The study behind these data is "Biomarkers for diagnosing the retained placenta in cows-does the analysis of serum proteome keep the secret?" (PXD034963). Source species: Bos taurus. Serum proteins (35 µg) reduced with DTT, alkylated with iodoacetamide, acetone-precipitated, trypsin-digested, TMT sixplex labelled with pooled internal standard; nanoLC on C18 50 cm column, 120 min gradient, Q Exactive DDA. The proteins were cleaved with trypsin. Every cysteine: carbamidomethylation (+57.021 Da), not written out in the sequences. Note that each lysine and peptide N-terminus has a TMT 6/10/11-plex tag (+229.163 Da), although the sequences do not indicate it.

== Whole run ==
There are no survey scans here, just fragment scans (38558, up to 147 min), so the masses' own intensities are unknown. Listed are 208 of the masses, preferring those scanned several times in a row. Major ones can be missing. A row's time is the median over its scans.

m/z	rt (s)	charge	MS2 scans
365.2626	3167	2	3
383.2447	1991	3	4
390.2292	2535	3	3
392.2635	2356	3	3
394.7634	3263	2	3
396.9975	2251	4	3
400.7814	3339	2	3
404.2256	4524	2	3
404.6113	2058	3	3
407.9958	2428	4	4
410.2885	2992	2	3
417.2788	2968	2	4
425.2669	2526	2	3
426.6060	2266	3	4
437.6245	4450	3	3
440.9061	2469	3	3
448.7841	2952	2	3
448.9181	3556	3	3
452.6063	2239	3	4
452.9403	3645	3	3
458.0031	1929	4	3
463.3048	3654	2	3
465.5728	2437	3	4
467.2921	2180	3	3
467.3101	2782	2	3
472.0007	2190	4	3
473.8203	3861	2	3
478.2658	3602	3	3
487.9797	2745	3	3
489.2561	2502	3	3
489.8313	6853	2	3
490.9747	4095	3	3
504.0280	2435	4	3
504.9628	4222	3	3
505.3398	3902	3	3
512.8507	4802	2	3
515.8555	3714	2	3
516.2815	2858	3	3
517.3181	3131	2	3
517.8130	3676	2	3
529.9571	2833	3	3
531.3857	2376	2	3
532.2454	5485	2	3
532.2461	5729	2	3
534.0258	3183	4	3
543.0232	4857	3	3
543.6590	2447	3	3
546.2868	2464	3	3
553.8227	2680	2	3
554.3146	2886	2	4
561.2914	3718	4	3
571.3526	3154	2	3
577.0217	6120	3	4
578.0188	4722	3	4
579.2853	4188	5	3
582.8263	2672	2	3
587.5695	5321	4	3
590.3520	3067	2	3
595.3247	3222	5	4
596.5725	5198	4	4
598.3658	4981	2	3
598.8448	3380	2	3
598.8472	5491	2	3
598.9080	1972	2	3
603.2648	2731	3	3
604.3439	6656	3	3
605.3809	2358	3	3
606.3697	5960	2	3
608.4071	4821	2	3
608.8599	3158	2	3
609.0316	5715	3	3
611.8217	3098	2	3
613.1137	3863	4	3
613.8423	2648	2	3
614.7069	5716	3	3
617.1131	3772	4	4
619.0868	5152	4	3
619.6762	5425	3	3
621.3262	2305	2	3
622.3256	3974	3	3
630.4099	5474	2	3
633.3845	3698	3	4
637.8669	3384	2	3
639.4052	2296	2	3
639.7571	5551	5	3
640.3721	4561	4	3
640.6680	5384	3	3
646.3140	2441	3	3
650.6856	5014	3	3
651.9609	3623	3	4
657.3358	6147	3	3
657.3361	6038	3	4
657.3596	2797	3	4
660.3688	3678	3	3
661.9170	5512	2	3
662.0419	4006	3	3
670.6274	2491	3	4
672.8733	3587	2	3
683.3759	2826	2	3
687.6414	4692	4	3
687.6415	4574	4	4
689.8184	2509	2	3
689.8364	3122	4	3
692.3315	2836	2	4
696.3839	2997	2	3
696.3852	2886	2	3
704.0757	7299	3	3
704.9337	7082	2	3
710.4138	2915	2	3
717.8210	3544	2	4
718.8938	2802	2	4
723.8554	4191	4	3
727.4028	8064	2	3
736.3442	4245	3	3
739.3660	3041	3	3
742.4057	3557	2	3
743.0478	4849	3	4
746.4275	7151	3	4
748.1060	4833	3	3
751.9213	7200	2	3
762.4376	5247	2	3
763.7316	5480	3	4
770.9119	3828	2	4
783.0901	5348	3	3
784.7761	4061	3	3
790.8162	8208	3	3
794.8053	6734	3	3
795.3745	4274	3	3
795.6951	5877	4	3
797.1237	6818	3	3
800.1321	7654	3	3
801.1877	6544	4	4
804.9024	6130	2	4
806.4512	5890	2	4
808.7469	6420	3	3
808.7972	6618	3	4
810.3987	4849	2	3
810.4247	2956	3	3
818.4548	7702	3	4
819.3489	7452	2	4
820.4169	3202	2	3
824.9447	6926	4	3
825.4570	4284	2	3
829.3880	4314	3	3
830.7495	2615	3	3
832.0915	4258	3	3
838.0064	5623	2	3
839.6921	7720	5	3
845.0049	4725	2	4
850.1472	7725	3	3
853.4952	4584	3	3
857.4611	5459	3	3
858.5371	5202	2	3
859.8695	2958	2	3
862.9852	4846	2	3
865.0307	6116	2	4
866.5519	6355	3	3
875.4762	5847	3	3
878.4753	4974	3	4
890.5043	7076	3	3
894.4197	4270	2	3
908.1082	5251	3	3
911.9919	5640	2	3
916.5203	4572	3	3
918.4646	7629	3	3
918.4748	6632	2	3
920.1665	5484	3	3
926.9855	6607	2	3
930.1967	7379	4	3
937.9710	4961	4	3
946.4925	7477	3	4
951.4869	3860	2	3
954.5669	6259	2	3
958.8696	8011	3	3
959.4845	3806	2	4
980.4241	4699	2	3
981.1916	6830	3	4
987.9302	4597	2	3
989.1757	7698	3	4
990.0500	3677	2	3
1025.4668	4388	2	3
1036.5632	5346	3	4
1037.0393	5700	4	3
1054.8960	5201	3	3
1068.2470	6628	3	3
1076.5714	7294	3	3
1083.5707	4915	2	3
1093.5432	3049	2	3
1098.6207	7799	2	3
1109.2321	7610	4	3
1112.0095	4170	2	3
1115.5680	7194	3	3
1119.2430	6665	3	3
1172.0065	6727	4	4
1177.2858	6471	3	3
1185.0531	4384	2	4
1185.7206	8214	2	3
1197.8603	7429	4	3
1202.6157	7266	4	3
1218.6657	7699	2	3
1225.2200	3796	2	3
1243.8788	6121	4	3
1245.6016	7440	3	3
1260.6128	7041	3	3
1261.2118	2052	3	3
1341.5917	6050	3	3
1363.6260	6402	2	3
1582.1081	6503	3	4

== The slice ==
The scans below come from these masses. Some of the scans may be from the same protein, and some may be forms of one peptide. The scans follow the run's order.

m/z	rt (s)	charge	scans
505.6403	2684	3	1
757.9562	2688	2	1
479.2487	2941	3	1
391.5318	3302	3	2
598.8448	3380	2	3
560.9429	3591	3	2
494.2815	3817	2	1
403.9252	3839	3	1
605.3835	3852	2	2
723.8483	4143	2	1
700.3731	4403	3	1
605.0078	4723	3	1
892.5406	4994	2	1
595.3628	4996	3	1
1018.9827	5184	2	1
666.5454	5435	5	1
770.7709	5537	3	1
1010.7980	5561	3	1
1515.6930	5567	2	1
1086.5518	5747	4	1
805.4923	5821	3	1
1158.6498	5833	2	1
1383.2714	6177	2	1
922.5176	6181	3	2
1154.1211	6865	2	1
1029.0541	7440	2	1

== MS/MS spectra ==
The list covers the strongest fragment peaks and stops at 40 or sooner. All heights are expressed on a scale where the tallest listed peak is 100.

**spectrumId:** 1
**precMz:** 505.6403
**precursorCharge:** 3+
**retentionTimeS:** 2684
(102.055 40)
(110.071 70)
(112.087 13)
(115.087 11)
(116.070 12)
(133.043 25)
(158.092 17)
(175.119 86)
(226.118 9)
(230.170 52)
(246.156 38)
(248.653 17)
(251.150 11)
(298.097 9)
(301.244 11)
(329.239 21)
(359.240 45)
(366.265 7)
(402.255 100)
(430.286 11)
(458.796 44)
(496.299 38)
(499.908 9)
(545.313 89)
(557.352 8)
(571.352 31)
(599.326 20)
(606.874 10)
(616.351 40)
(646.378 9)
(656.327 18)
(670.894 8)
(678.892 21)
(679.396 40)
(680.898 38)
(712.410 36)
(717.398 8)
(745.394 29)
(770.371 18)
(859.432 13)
Likeliest peptide: TKDLPQAQR, probability 0.99
From: Hemopexin (HPX, Q3SZV7)
Labelled peaks: b3++ at 402.26 | y1 at 175.12 | whole tag at 230.17 | b4++ at 458.80 | y6 at 712.41 | b6++ at 571.35 | y5 at 599.33 | y1-NH3 at 158.09 | imm R-NH3 at 112.09 | b7++ at 606.87 | b8++ at 670.89

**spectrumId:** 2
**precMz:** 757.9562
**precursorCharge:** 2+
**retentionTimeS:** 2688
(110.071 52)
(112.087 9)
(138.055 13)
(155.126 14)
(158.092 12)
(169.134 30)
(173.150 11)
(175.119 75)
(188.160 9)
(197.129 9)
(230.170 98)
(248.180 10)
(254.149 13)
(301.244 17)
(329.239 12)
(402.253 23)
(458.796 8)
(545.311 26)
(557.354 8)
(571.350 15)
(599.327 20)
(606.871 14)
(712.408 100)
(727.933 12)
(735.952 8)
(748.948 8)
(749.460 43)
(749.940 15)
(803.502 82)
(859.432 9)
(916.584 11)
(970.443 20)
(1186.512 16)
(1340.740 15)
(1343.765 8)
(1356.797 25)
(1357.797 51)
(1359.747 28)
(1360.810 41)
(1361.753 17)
The same neutral mass as scan 1, at another charge and at about the same time. Shared peaks include that scan's b4++, b6++, b7++, y1, y5 and y6.
Likeliest peptide: TKDLPQAQR, probability 0.99
From: Hemopexin (HPX, Q3SZV7)
Labelled peaks: y6 at 712.41 | whole tag at 230.17 | b3 at 803.50 | y1 at 175.12 | y5 at 599.33 | b6++ at 571.35 | b7++ at 606.87 | y1-NH3 at 158.09 | b4 at 916.58 | imm R-NH3 at 112.09 | b4++ at 458.80 | p-H2O++ at 748.95

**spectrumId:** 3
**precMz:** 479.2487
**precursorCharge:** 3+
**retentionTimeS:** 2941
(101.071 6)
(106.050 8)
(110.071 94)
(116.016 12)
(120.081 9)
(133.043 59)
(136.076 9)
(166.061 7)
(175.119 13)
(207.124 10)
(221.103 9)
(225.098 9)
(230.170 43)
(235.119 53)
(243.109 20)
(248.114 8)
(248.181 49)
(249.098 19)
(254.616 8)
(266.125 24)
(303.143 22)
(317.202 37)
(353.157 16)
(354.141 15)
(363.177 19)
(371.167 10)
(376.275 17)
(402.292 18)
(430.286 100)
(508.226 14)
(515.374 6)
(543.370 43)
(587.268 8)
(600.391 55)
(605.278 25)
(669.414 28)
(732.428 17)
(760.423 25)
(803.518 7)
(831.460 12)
Likeliest peptide: SLLGCAPHQHS, probability 0.99
From: Hemopexin (HPX, Q3SZV7)
Labelled peaks: b2 at 430.29 | imm H at 110.07 | imm C(cam) at 133.04 | b4 at 600.39 | int. PH at 235.12 | whole tag at 230.17 | b3 at 543.37 | b1 at 317.20 | y5 at 605.28 | b5 at 760.42 | int. HQ at 266.13 | y5++ at 303.14 | y2 at 243.11 | int. PHQ at 363.18 | a2 at 402.29 | a5 at 732.43 | y3-H2O at 353.16 | y3-NH3 at 354.14 | y4 at 508.23 | b6 at 831.46 | y3 at 371.17 | int. PH-CO at 207.12 | y2-H2O at 225.10 | y4++ at 254.62 | y1 at 106.05 | y5-H2O at 587.27 | a3 at 515.37 | imm Q at 101.07

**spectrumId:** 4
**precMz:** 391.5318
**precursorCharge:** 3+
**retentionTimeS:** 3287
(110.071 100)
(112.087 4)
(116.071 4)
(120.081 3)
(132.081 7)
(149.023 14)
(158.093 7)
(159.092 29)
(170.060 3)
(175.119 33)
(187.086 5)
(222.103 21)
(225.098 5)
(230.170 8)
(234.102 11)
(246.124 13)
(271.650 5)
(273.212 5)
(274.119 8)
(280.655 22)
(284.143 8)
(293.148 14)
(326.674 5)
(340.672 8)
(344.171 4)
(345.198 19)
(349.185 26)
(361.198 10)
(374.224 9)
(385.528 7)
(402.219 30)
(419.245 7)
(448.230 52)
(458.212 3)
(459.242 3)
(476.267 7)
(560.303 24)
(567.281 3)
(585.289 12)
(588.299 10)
Likeliest peptide: DGWHSWR, probability 0.99
From: Hemopexin (HPX, Q3SZV7)
Labelled peaks: imm H at 110.07 | y3 at 448.23 | y1 at 175.12 | b2 at 402.22 | imm W at 159.09 | a3 at 560.30 | b1 at 345.20 | y4++ at 293.15 | int. SW-CO at 246.12 | y4 at 585.29 | b3 at 588.30 | y2 at 361.20 | a2 at 374.22 | whole tag at 230.17 | y4-H2O++ at 284.14 | int. SW at 274.12 | p-H2O+++ at 385.53 | y1-NH3 at 158.09 | int. HS at 225.10 | imm R-NH3 at 112.09 | y2-NH3 at 344.17 | y4-H2O at 567.28

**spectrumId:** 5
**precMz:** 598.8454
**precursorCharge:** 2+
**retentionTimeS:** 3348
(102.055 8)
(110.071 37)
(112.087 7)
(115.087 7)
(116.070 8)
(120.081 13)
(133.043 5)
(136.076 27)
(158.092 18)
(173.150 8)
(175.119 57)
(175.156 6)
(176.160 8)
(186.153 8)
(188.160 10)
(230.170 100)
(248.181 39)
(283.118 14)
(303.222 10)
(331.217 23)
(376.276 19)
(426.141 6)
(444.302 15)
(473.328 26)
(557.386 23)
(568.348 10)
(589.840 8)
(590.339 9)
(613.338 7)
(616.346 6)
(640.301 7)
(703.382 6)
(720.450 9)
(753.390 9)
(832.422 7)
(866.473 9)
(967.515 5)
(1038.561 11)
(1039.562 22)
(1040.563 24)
Likeliest peptide: CSYLLRR, probability 0.80; else TIIYGSTGR, probability 0.15
More than one sequence is compatible with the scan.
From: glucuronosyltransferase (LOC525484, A0A3Q1MXE3), if the peptide is right
Labelled peaks for the first candidate: whole tag at 230.17 | y1 at 175.12 | imm Y at 136.08 | y4 at 557.39 | y2 at 331.22 | y1-NH3 at 158.09 | y3 at 444.30 | y5 at 720.45 | b4 at 753.39 | p-NH3++ at 590.34 | b5 at 866.47 | p-H2O++ at 589.84 | b3 at 640.30 | imm R-NH3 at 112.09 | imm C(cam) at 133.04

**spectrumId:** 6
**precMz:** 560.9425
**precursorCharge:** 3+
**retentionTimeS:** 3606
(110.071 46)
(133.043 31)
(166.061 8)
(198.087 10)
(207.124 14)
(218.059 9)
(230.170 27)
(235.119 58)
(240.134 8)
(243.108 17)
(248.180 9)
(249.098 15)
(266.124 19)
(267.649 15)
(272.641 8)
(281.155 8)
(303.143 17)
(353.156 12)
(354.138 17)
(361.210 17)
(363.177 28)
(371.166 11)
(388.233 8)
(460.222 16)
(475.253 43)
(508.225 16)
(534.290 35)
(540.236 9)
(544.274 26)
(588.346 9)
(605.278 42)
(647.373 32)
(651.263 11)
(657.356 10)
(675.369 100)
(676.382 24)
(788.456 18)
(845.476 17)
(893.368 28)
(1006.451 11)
Against scan 3, this peptide measures about 245.08 Da heavier. The peaks in common include that scan's y2, y3, y4, y5 and y5++. Moved by the same mass: that scan's b2 to 675.37 (b4 here), b3 to 788.46 (b5 here), b4 to 845.48 (b6 here).
Likeliest peptide: MNSLLGCAPHQHS, probability 0.99
From: Hemopexin (HPX, Q3SZV7)
Labelled peaks: b4 at 675.37 | int. PH at 235.12 | imm H at 110.07 | b2 at 475.25 | y5 at 605.28 | a3 at 534.29 | a4 at 647.37 | imm C(cam) at 133.04 | y8 at 893.37 | int. PHQ at 363.18 | whole tag at 230.17 | b3-H2O at 544.27 | int. HQ at 266.12 | b5 at 788.46 | y5++ at 303.14 | y2 at 243.11 | b6 at 845.48 | y3-NH3 at 354.14 | b1 at 361.21 | y4 at 508.23 | int. PH-CO at 207.12 | y3-H2O at 353.16 | y3 at 371.17 | y9 at 1006.45 | b4-H2O at 657.36 | int. GC at 218.06

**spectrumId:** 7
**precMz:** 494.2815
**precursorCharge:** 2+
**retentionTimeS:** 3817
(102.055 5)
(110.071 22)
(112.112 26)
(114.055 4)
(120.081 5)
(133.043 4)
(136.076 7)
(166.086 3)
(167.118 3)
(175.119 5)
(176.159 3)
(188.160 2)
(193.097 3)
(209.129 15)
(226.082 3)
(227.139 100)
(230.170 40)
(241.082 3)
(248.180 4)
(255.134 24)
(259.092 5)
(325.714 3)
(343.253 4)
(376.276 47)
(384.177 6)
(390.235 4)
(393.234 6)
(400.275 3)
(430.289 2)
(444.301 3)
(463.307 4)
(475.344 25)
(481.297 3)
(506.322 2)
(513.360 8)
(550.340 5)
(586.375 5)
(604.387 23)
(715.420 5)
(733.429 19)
Likeliest peptide: not identified

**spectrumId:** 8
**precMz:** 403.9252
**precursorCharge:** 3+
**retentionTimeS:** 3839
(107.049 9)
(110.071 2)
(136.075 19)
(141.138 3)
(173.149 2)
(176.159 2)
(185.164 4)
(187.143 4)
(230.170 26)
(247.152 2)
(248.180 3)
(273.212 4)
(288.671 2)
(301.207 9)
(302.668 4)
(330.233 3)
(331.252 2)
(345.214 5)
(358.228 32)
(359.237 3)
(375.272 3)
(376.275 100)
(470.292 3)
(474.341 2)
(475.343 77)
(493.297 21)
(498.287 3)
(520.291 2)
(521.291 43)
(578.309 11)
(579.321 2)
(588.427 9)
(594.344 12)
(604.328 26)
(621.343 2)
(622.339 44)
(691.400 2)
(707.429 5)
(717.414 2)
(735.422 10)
Likeliest peptide: AGYTLVK, probability 0.99
From: Hemopexin (HPX, Q3SZV7)
Labelled peaks: y1 at 376.28 | y2 at 475.34 | b4 at 622.34 | b3 at 521.29 | b2 at 358.23 | b4-H2O at 604.33 | whole tag at 230.17 | a3 at 493.30 | imm Y at 136.08 | a4 at 594.34 | b5 at 735.42 | y3 at 588.43 | b1 at 301.21 | a5 at 707.43 | a1 at 273.21 | a2 at 330.23 | b5-H2O at 717.41

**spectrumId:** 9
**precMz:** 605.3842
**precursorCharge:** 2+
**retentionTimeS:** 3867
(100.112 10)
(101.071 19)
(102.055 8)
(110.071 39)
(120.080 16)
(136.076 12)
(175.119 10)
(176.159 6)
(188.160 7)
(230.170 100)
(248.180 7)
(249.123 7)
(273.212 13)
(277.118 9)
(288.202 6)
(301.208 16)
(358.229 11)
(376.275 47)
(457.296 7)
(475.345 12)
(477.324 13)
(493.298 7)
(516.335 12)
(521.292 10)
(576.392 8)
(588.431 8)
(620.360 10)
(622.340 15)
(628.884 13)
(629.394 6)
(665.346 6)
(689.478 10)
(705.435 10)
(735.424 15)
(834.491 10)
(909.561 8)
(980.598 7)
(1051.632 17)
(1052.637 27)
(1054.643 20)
The same neutral mass as scan 8, in a different charge state and at about the same time. Recurring here: that scan's b1, b2, b3, b4, b5, y1, y2 and y3.
Likeliest peptide: AGYTLVK, probability 0.98
From: Hemopexin (HPX, Q3SZV7)
Labelled peaks: whole tag at 230.17 | y1 at 376.28 | b1 at 301.21 | b5 at 735.42 | b4 at 622.34 | a1 at 273.21 | imm Y at 136.08 | y2 at 475.35 | b2 at 358.23 | b3 at 521.29 | b6 at 834.49 | y4 at 689.48 | y6 at 909.56 | y3 at 588.43 | a3 at 493.30

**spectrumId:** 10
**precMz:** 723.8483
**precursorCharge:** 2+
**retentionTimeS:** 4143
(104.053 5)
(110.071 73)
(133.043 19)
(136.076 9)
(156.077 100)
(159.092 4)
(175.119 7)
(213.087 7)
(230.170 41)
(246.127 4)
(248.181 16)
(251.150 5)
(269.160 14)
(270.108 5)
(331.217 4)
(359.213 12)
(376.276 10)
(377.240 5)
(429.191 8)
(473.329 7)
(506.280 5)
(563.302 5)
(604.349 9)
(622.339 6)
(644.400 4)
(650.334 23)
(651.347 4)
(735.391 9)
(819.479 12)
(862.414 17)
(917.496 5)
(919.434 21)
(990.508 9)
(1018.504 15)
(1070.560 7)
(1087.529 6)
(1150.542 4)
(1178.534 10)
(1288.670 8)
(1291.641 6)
Likeliest peptide: EFGSPDGVCLH, probability 0.99
From: Hemopexin (HPX, Q3SZV7)
Labelled peaks: y1 at 156.08 | imm H at 110.07 | whole tag at 230.17 | b4 at 650.33 | b7 at 919.43 | imm C(cam) at 133.04 | b6 at 862.41 | b8 at 1018.50 | y2 at 269.16 | b1 at 359.21 | b9 at 1178.53 | a8 at 990.51 | y3 at 429.19 | int. PD at 213.09 | a4 at 622.34 | b3 at 563.30 | int. PDG at 270.11 | b2 at 506.28 | y2-H2O at 251.15 | a1 at 331.22 | a9 at 1150.54

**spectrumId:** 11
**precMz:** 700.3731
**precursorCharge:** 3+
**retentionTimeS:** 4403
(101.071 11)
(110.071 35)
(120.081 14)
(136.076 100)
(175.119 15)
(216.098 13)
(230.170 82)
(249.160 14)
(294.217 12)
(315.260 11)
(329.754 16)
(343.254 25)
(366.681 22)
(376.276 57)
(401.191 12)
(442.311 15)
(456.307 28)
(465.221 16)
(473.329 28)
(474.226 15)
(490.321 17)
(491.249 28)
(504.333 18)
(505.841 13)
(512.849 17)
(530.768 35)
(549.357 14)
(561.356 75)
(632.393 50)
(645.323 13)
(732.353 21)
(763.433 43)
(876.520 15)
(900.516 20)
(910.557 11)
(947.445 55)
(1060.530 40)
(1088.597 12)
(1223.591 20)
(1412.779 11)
Likeliest peptide: TCPGSSQLYIMAGQK, probability 0.99
From: Hemopexin (HPX, Q3SZV7)
Labelled peaks: imm Y at 136.08 | whole tag at 230.17 | y3 at 561.36 | y1 at 376.28 | b7 at 947.45 | y4 at 632.39 | y5 at 763.43 | b8 at 1060.53 | b2 at 491.25 | b5 at 732.35 | b9 at 1223.59 | y2 at 504.33 | y6 at 876.52 | int. SQ at 216.10 | b4 at 645.32 | imm Q at 101.07

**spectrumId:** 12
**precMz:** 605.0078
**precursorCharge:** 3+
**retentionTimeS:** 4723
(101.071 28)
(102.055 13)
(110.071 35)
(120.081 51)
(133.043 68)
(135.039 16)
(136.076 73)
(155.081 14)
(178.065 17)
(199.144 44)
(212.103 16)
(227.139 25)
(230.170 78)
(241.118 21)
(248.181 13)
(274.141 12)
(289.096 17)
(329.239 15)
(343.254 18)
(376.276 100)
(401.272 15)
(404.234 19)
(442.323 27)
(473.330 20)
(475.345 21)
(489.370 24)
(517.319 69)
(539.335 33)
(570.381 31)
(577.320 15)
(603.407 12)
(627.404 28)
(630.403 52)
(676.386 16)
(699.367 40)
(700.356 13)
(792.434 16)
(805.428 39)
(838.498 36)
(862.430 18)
Likeliest peptide: LVQGPNLYCYK, probability 0.99
From: Hemopexin (HPX, Q3SZV7)
Labelled peaks: y1 at 376.28 | whole tag at 230.17 | imm Y at 136.08 | imm C(cam) at 133.04 | y3 at 699.37 | b6 at 838.50 | y2 at 539.34 | b3 at 570.38 | imm Q at 101.07 | b4 at 627.40 | b2 at 442.32 | y4 at 862.43 | b1 at 343.25

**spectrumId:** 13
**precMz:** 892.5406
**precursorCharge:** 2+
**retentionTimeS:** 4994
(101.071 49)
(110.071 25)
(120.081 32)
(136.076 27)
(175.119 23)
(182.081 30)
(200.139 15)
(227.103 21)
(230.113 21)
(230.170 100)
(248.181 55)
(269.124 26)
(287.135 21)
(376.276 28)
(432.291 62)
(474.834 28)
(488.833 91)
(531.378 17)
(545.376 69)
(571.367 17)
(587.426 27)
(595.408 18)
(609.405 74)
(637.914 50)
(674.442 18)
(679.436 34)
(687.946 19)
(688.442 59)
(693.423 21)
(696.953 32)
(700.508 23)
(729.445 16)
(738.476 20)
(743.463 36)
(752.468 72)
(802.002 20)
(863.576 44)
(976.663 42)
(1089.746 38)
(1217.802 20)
Likeliest peptide: KLYLIQGTQVY, probability 0.99
From: Hemopexin (HPX, Q3SZV7)
Labelled peaks: whole tag at 230.17 | b6++ at 609.41 | b9++ at 752.47 | b5++ at 545.38 | b8++ at 688.44 | b7++ at 637.91 | imm Q at 101.07 | b3 at 863.58 | b4 at 976.66 | b5 at 1089.75 | b9-H2O++ at 743.46 | b8-H2O++ at 679.44 | y1 at 182.08 | b1 at 587.43 | imm Y at 136.08 | int. QGT-H2O at 269.12 | b2 at 700.51 | int. TQ at 230.11 | int. QGT at 287.14 | b10++ at 802.00 | b6 at 1217.80

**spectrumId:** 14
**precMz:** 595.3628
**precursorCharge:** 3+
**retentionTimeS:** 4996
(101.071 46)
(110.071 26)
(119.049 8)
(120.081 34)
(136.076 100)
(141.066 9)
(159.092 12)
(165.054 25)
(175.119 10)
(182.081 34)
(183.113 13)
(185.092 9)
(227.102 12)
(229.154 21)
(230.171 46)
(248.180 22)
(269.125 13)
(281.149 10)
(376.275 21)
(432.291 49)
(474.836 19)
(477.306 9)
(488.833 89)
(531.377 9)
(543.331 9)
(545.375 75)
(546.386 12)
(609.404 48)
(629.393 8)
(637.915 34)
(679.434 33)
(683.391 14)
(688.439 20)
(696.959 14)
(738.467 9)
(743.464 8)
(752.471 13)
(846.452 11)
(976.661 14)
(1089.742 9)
The same neutral mass as scan 13, at another charge and at about the same time. The peaks in common include that scan's b4, b5, b5++, b6++, b7++, b8++, b9++ and y1.
Likeliest peptide: KLYLIQGTQVY, probability 0.99
From: Hemopexin (HPX, Q3SZV7)
Labelled peaks: imm Y at 136.08 | b4++ at 488.83 | b5++ at 545.38 | b3++ at 432.29 | b6++ at 609.40 | imm Q at 101.07 | whole tag at 230.17 | b7++ at 637.92 | y1 at 182.08 | b8-H2O++ at 679.43 | b8++ at 688.44 | b4 at 976.66 | b9++ at 752.47 | y2 at 281.15 | b5 at 1089.74 | b9-H2O++ at 743.46

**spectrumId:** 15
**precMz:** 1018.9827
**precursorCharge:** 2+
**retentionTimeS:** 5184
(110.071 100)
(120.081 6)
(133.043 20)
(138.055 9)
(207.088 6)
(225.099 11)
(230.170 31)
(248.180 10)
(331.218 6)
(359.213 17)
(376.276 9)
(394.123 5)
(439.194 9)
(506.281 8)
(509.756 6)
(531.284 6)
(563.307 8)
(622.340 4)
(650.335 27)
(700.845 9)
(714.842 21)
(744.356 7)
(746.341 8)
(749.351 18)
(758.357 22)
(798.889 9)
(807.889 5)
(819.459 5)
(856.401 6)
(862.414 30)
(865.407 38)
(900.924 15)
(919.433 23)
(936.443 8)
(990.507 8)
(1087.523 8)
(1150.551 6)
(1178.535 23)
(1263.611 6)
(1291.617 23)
Compared with scan 10, the neutral mass is about 590.27 Da heavier. Recurring here: that scan's b1, b2, b3, b4, b6, b7 and b9. Moved by the same mass: scan 10's y1 to 746.34 (y7 here).
Likeliest peptide: EFGSPDGVCLHSVDAAF, probability 0.99
From: Hemopexin (HPX, Q3SZV7)
Labelled peaks: imm H at 110.07 | b14++ at 865.41 | whole tag at 230.17 | b6 at 862.41 | b4 at 650.34 | b9 at 1178.54 | b10 at 1291.62 | b7 at 919.43 | b12++ at 758.36 | b11++ at 714.84 | imm C(cam) at 133.04 | b12-H2O++ at 749.35 | b1 at 359.21 | b15++ at 900.92 | int. HS at 225.10 | int. HSVD at 439.19 | b13-H2O++ at 798.89 | b16++ at 936.44 | b3 at 563.31 | b2 at 506.28 | y7 at 746.34 | int. HS-H2O at 207.09 | imm F at 120.08 | a1 at 331.22 | b14-H2O++ at 856.40 | b13++ at 807.89 | a4 at 622.34

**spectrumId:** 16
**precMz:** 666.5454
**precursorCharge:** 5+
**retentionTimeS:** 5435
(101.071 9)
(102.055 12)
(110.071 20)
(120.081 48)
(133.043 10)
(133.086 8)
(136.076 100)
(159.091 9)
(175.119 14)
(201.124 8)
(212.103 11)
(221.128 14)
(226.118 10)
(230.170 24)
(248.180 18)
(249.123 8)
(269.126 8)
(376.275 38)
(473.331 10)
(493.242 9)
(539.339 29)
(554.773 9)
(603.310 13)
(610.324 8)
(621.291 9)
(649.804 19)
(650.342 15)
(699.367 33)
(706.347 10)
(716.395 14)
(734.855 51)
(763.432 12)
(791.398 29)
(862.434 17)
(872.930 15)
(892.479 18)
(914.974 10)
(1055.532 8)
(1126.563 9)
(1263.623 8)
Likeliest peptide: SLGPHSCSAN(deam)GLGLYLVQGPNLYCYK with an M+1 precursor, probability 0.90
From: Hemopexin (HPX, Q3SZV7)
Labelled peaks: imm Y at 136.08 | b13++ at 734.86 | y1 at 376.28 | y3 at 699.37 | b14++ at 791.40 | y2 at 539.34 | whole tag at 230.17 | imm H at 110.07 | b11++ at 649.80 | y4 at 862.43 | b15++ at 872.93 | int. PN at 212.10 | b12++ at 706.35 | imm C(cam) at 133.04 | b9-H2O++ at 554.77 | b10++ at 621.29 | imm Q at 101.07 | int. GPN at 269.13

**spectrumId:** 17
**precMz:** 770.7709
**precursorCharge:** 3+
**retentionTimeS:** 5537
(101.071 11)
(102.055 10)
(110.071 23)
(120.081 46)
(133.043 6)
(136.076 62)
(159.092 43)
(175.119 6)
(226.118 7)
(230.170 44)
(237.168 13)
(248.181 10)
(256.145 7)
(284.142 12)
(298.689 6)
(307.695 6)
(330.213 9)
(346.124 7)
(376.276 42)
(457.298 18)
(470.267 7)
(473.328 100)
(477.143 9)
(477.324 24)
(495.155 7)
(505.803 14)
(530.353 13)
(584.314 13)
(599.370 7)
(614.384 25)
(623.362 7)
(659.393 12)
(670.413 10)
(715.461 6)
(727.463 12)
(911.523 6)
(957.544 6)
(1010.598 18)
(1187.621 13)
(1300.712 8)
Likeliest peptide: LGAQATWTELPWLHTK, probability 0.99
From: Hemopexin (HPX, Q3SZV7)
Labelled peaks: whole tag at 230.17 | imm W at 159.09 | y1 at 376.28 | y3 at 614.38 | y2 at 477.32 | imm H at 110.07 | y6 at 1010.60 | y6++ at 505.80 | b9 at 1187.62 | y4 at 727.46 | imm Q at 101.07 | b5 at 670.41 | imm E at 102.06 | b10 at 1300.71 | b4 at 599.37 | y3-H2O++ at 298.69 | y3++ at 307.70 | b7 at 957.54

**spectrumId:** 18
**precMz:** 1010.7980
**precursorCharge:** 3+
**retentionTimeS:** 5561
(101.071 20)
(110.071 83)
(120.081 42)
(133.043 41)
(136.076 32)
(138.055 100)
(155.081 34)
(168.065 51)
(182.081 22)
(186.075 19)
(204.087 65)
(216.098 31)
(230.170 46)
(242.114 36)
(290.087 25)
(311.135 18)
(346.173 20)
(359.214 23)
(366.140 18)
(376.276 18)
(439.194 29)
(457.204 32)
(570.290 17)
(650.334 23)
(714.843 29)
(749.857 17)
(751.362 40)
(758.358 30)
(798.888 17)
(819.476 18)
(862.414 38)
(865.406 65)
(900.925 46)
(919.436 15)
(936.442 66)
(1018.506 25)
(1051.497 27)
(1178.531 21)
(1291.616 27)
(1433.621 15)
Compared with scan 15, this peptide measures about 993.42 Da heavier. Shared peaks include scan 15's b7, b9, b10, b11++, b12++, b14++, b15++ and b16++.
Likeliest peptide: EFGSPDGVCLHSVDAAFTCPGSSQLY, probability 0.99
From: Hemopexin (HPX, Q3SZV7)
Labelled peaks: imm H at 110.07 | b16++ at 936.44 | b14++ at 865.41 | whole tag at 230.17 | b15++ at 900.93 | imm F at 120.08 | imm C(cam) at 133.04 | y7 at 751.36 | b6 at 862.41 | int. GSP at 242.11 | int. PG at 155.08 | imm Y at 136.08 | int. PGSSQ at 457.20 | int. SQ at 216.10 | b12++ at 758.36 | b11++ at 714.84 | int. HSVD at 439.19 | b10 at 1291.62 | b18-H2O++ at 1051.50 | b8 at 1018.51 | b1 at 359.21 | b4 at 650.33 | y1 at 182.08 | b9 at 1178.53 | imm Q at 101.07 | int. PGSSQL at 570.29 | b13-H2O++ at 798.89 | b7 at 919.44

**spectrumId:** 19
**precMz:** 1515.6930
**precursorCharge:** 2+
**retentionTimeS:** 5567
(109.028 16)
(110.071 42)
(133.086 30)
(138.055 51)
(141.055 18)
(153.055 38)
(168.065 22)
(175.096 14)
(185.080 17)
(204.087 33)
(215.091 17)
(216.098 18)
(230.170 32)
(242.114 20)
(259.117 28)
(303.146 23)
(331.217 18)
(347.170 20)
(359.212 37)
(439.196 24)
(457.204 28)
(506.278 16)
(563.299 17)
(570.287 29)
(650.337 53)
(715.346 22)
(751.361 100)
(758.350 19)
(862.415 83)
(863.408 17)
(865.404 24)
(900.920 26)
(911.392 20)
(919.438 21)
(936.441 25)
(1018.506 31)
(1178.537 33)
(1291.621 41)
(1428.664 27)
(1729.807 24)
The same neutral mass as scan 18, in a different charge state and at about the same time. Recurring here: that scan's b7, b8, b9, b10, b14++, b15++, b16++ and y7.
Likeliest peptide: EFGSPDGVCLHSVDAAFTCPGSSQLY, probability 0.99
From: Hemopexin (HPX, Q3SZV7)
Labelled peaks: y7 at 751.36 | b6 at 862.42 | b4 at 650.34 | imm H at 110.07 | b10 at 1291.62 | b1 at 359.21 | b9 at 1178.54 | whole tag at 230.17 | b8 at 1018.51 | int. PGSSQL at 570.29 | int. PGSSQ at 457.20 | b11 at 1428.66 | b15++ at 900.92 | b16++ at 936.44 | b14++ at 865.40 | int. HSVD at 439.20 | b14 at 1729.81 | b7 at 919.44 | y8 at 911.39 | int. GSP at 242.11 | a1 at 331.22 | int. SQ at 216.10 | b3 at 563.30 | b2 at 506.28

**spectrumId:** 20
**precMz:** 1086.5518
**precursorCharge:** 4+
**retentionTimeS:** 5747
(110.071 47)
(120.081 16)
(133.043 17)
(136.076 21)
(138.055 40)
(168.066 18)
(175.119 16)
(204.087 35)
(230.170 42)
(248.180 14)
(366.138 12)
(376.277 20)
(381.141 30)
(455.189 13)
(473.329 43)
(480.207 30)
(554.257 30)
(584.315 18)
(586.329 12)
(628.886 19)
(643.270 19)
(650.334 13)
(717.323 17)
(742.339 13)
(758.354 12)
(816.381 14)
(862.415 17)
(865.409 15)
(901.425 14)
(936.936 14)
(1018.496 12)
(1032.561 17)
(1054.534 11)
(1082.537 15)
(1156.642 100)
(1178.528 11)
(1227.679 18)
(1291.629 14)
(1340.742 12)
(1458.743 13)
Relative to scan 18, the neutral mass is about 1312.81 Da heavier. The peaks in common include scan 18's b4, b6, b8, b9, b10, b12++ and b14++.
Likeliest peptide: EFGSPDGVCLHSVDAAFTCPGSSQLYIMAGQKLWR, probability 0.90
From: Hemopexin (HPX, Q3SZV7)
Labelled peaks: imm H at 110.07 | whole tag at 230.17 | imm Y at 136.08 | y16++ at 1032.56 | imm C(cam) at 133.04 | b6 at 862.42 | imm F at 120.08 | y1 at 175.12 | b14++ at 865.41 | b10 at 1291.63 | b7-H2O at 901.43 | b4 at 650.33 | b12++ at 758.35 | b8 at 1018.50 | b9 at 1178.53

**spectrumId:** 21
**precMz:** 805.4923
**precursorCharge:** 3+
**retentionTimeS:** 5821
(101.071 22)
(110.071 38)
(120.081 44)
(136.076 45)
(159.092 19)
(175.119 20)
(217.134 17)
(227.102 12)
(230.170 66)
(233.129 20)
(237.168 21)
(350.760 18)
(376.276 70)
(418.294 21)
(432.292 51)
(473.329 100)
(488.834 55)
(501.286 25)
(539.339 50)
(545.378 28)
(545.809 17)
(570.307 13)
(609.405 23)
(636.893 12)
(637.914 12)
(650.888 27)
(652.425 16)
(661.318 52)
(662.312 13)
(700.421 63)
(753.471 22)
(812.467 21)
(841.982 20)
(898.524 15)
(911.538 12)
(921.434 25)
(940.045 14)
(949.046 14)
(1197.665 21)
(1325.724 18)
Compared with scan 13, this peptide measures about 630.39 Da heavier. Recurring here: scan 13's b5++, b6++ and b7++. Moved by the same mass: that scan's y1 to 812.47 (y6 here).
Likeliest peptide: KLYLIQGTQVYIFLTR, probability 0.99
From: Hemopexin (HPX, Q3SZV7)
Labelled peaks: whole tag at 230.17 | b4++ at 488.83 | b3++ at 432.29 | imm Y at 136.08 | imm F at 120.08 | b5++ at 545.38 | b6++ at 609.41 | imm Q at 101.07 | y6 at 812.47 | y10 at 1197.67 | y1 at 175.12 | b2++ at 350.76 | y11 at 1325.72 | y7 at 911.54 | b7++ at 637.91

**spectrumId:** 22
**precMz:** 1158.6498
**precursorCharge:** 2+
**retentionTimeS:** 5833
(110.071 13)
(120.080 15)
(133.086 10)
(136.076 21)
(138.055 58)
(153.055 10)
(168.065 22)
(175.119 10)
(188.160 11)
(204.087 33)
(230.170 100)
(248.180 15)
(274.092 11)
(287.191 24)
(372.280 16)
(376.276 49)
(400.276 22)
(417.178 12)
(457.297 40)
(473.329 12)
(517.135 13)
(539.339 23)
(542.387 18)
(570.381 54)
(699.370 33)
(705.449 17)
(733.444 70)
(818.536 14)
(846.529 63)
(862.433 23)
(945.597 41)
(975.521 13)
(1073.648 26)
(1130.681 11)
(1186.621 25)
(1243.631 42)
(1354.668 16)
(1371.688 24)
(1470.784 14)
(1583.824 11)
Against scan 12, this peptide measures about 503.28 Da heavier. Shared peaks include that scan's y1, y2, y3 and y4. Shifted by that mass: scan 12's b1 to 846.53 (b6 here), b2 to 945.60 (b7 here), b3 to 1073.65 (b8 here), b4 to 1130.68 (b9 here).
Likeliest peptide: GLGLYLVQGPNLYCYK, probability 0.99
From: Hemopexin (HPX, Q3SZV7)
Labelled peaks: whole tag at 230.17 | b5 at 733.44 | b6 at 846.53 | b4 at 570.38 | y1 at 376.28 | y8 at 1243.63 | b7 at 945.60 | b3 at 457.30 | y3 at 699.37 | b8 at 1073.65 | y7 at 1186.62 | b1 at 287.19 | y9 at 1371.69 | y4 at 862.43 | y2 at 539.34 | b2 at 400.28 | imm Y at 136.08 | a4 at 542.39 | a5 at 705.45 | y9-NH3 at 1354.67 | a2 at 372.28 | a6 at 818.54 | y5 at 975.52 | b9 at 1130.68

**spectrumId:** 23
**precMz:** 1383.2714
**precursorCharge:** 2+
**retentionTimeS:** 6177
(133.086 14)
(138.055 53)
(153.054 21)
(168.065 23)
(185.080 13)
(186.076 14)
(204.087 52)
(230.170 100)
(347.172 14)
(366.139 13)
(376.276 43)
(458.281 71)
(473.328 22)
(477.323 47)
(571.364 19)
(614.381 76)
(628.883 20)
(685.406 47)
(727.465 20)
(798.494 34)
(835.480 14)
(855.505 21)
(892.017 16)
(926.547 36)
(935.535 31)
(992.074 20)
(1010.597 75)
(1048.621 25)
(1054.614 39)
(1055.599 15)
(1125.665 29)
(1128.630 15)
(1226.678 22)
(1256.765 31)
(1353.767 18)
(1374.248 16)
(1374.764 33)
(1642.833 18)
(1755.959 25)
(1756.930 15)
Compared with scan 17, this peptide measures about 455.24 Da heavier. Shared peaks include scan 17's y1, y2, y3, y4 and y6. Moved by the same mass: that scan's b4 to 1054.61 (b8 here), b5 to 1125.67 (b9 here), b9 to 1642.83 (b13 here), b10 to 1755.96 (b14 here).
Likeliest peptide: LDLNLGAQATWTELPWLHTK, probability 0.99
From: Hemopexin (HPX, Q3SZV7)
Labelled peaks: whole tag at 230.17 | y3 at 614.38 | y6 at 1010.60 | b2 at 458.28 | b4 at 685.41 | y2 at 477.32 | y1 at 376.28 | b8 at 1054.61 | b7 at 926.55 | b5 at 798.49 | p-NH3++ at 1374.76 | b9 at 1125.67 | b14 at 1755.96 | b10 at 1226.68 | b6 at 855.51 | y4 at 727.47 | b3 at 571.36 | b13 at 1642.83 | y9 at 1353.77 | p-H2O++ at 1374.25

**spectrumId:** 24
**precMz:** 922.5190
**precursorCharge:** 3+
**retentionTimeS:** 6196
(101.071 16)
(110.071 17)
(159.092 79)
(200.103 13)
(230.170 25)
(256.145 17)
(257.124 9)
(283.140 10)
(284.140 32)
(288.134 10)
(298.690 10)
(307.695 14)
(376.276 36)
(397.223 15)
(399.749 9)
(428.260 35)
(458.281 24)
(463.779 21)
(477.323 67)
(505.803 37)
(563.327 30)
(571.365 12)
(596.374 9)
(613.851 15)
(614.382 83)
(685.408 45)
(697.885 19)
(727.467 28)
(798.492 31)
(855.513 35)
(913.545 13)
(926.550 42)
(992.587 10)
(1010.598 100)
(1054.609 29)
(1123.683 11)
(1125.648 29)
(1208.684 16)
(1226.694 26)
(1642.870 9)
Same neutral mass as scan 23, in a different charge state and at about the same time. The peaks in common include that scan's b8, b9, b10, y1, y2, y3, y4 and y6.
Likeliest peptide: LDLNLGAQATWTELPWLHTK, probability 0.99
From: Hemopexin (HPX, Q3SZV7)
Labelled peaks: y6 at 1010.60 | y3 at 614.38 | imm W at 159.09 | y2 at 477.32 | b4 at 685.41 | b7 at 926.55 | y6++ at 505.80 | y1 at 376.28 | b6 at 855.51 | int. PW at 284.14 | b5 at 798.49 | b8 at 1054.61 | b9 at 1125.65 | y4 at 727.47 | b10 at 1226.69 | whole tag at 230.17 | b2 at 458.28 | imm H at 110.07 | int. PW-CO at 256.15 | imm Q at 101.07 | b10-H2O at 1208.68 | int. LPW at 397.22 | y3++ at 307.70 | y5 at 913.55 | int. AQ at 200.10 | b3 at 571.37 | y7 at 1123.68 | int. TW at 288.13 | y3-H2O++ at 298.69 | y6-H2O at 992.59 | y3-H2O at 596.37 | int. GAQ at 257.12 | b13 at 1642.87

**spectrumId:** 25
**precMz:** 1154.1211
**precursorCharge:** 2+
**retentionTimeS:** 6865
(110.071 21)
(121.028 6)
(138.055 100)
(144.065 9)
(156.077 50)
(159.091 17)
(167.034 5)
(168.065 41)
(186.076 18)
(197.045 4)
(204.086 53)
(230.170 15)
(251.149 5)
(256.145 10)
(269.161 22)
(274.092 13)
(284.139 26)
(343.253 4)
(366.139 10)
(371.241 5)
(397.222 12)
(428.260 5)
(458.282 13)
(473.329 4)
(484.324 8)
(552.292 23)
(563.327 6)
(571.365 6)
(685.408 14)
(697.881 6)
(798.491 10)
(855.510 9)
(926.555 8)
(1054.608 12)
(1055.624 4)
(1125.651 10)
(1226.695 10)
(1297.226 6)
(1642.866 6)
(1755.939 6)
Relative to scan 23, the neutral mass is about 458.30 Da lighter. Recurring here: scan 23's b5, b6, b7, b8, b9, b10, b13 and b14. Shifted by that mass: scan 23's y3 to 156.08 (y1 here), y4 to 269.16 (y2 here), y6 to 552.29 (y4 here).
Likeliest peptide: LDLNLGAQATWTELPWLH, probability 0.99
From: Hemopexin (HPX, Q3SZV7)
Labelled peaks: y1 at 156.08 | y4 at 552.29 | y2 at 269.16 | imm H at 110.07 | imm W at 159.09 | whole tag at 230.17 | b4 at 685.41 | b2 at 458.28 | int. LPW at 397.22 | b8 at 1054.61 | b5 at 798.49 | b9 at 1125.65 | b10 at 1226.70 | b6 at 855.51 | b7 at 926.56 | b14 at 1755.94 | b13 at 1642.87 | b3 at 571.37 | y2-H2O at 251.15 | b1 at 343.25

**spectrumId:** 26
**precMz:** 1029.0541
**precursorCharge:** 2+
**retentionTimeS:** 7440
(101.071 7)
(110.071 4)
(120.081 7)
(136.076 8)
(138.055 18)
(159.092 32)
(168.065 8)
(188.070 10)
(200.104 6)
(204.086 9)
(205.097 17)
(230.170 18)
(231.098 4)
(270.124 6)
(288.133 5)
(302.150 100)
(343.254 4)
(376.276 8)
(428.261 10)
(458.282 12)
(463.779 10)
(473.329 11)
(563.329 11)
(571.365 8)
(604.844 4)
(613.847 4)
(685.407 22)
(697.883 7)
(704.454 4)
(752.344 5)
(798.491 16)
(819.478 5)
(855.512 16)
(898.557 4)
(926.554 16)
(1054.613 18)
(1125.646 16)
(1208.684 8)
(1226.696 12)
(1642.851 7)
Relative to scan 25, the neutral mass is about 250.13 Da lighter. The peaks in common include scan 25's b4, b5, b6, b7, b8, b9, b10 and b13. Shifted by that mass: that scan's y4 to 302.15 (y2 here).
Likeliest peptide: LDLNLGAQATWTELPW, probability 0.99
From: Hemopexin (HPX, Q3SZV7)
Labelled peaks: y2 at 302.15 | imm W at 159.09 | b4 at 685.41 | b8 at 1054.61 | whole tag at 230.17 | y1 at 205.10 | b5 at 798.49 | b6 at 855.51 | b7 at 926.55 | b9 at 1125.65 | b2 at 458.28 | b10 at 1226.70 | b10-H2O at 1208.68 | b3 at 571.37 | imm Q at 101.07 | b13 at 1642.85 | int. AQ at 200.10 | int. TW-H2O at 270.12 | int. TW at 288.13 | int. TE at 231.10 | a7 at 898.56 | b1 at 343.25

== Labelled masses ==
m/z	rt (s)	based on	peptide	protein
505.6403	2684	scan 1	TKDLPQAQR	HPX
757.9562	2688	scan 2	TKDLPQAQR	HPX
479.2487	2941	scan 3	SLLGCAPHQHS	HPX
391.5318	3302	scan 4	DGWHSWR	HPX
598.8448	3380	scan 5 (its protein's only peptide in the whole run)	CSYLLRR (uncertain)	glucuronosyltransferase (A0A3Q1MXE3), if the peptide is right (rests on one peptide)
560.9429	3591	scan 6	MNSLLGCAPHQHS	HPX
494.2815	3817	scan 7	no label	-
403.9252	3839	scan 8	AGYTLVK	HPX
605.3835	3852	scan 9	AGYTLVK	HPX
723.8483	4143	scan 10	EFGSPDGVCLH	HPX
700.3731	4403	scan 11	TCPGSSQLYIMAGQK	HPX
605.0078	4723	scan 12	LVQGPNLYCYK	HPX
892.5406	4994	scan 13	KLYLIQGTQVY	HPX
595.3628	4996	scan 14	KLYLIQGTQVY	HPX
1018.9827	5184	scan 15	EFGSPDGVCLHSVDAAF	HPX
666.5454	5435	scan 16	SLGPHSCSAN(deam)GLGLYLVQGPNLYCYK with an M+1 precursor	HPX
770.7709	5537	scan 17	LGAQATWTELPWLHTK	HPX
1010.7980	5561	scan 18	EFGSPDGVCLHSVDAAFTCPGSSQLY	HPX
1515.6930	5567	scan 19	EFGSPDGVCLHSVDAAFTCPGSSQLY	HPX
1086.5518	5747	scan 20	EFGSPDGVCLHSVDAAFTCPGSSQLYIMAGQKLWR	HPX
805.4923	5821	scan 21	KLYLIQGTQVYIFLTR	HPX
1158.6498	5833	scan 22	GLGLYLVQGPNLYCYK	HPX
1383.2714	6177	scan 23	LDLNLGAQATWTELPWLHTK	HPX
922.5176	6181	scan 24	LDLNLGAQATWTELPWLHTK	HPX
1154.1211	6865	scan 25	LDLNLGAQATWTELPWLH	HPX
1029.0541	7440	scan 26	LDLNLGAQATWTELPW	HPX

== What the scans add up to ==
- Scans 1, 2, 3, 4, 6, 8, 9, 10, 11, 12, 13, 14, 15, 16, 17, 18, 19, 20, 21, 22, 23, 24, 25 and 26: 19 peptides of Hemopexin (HPX, Q3SZV7). These scans cover residues 283-289, 310-332, 341-395, 405-430 and 438-459 of its 459 residues.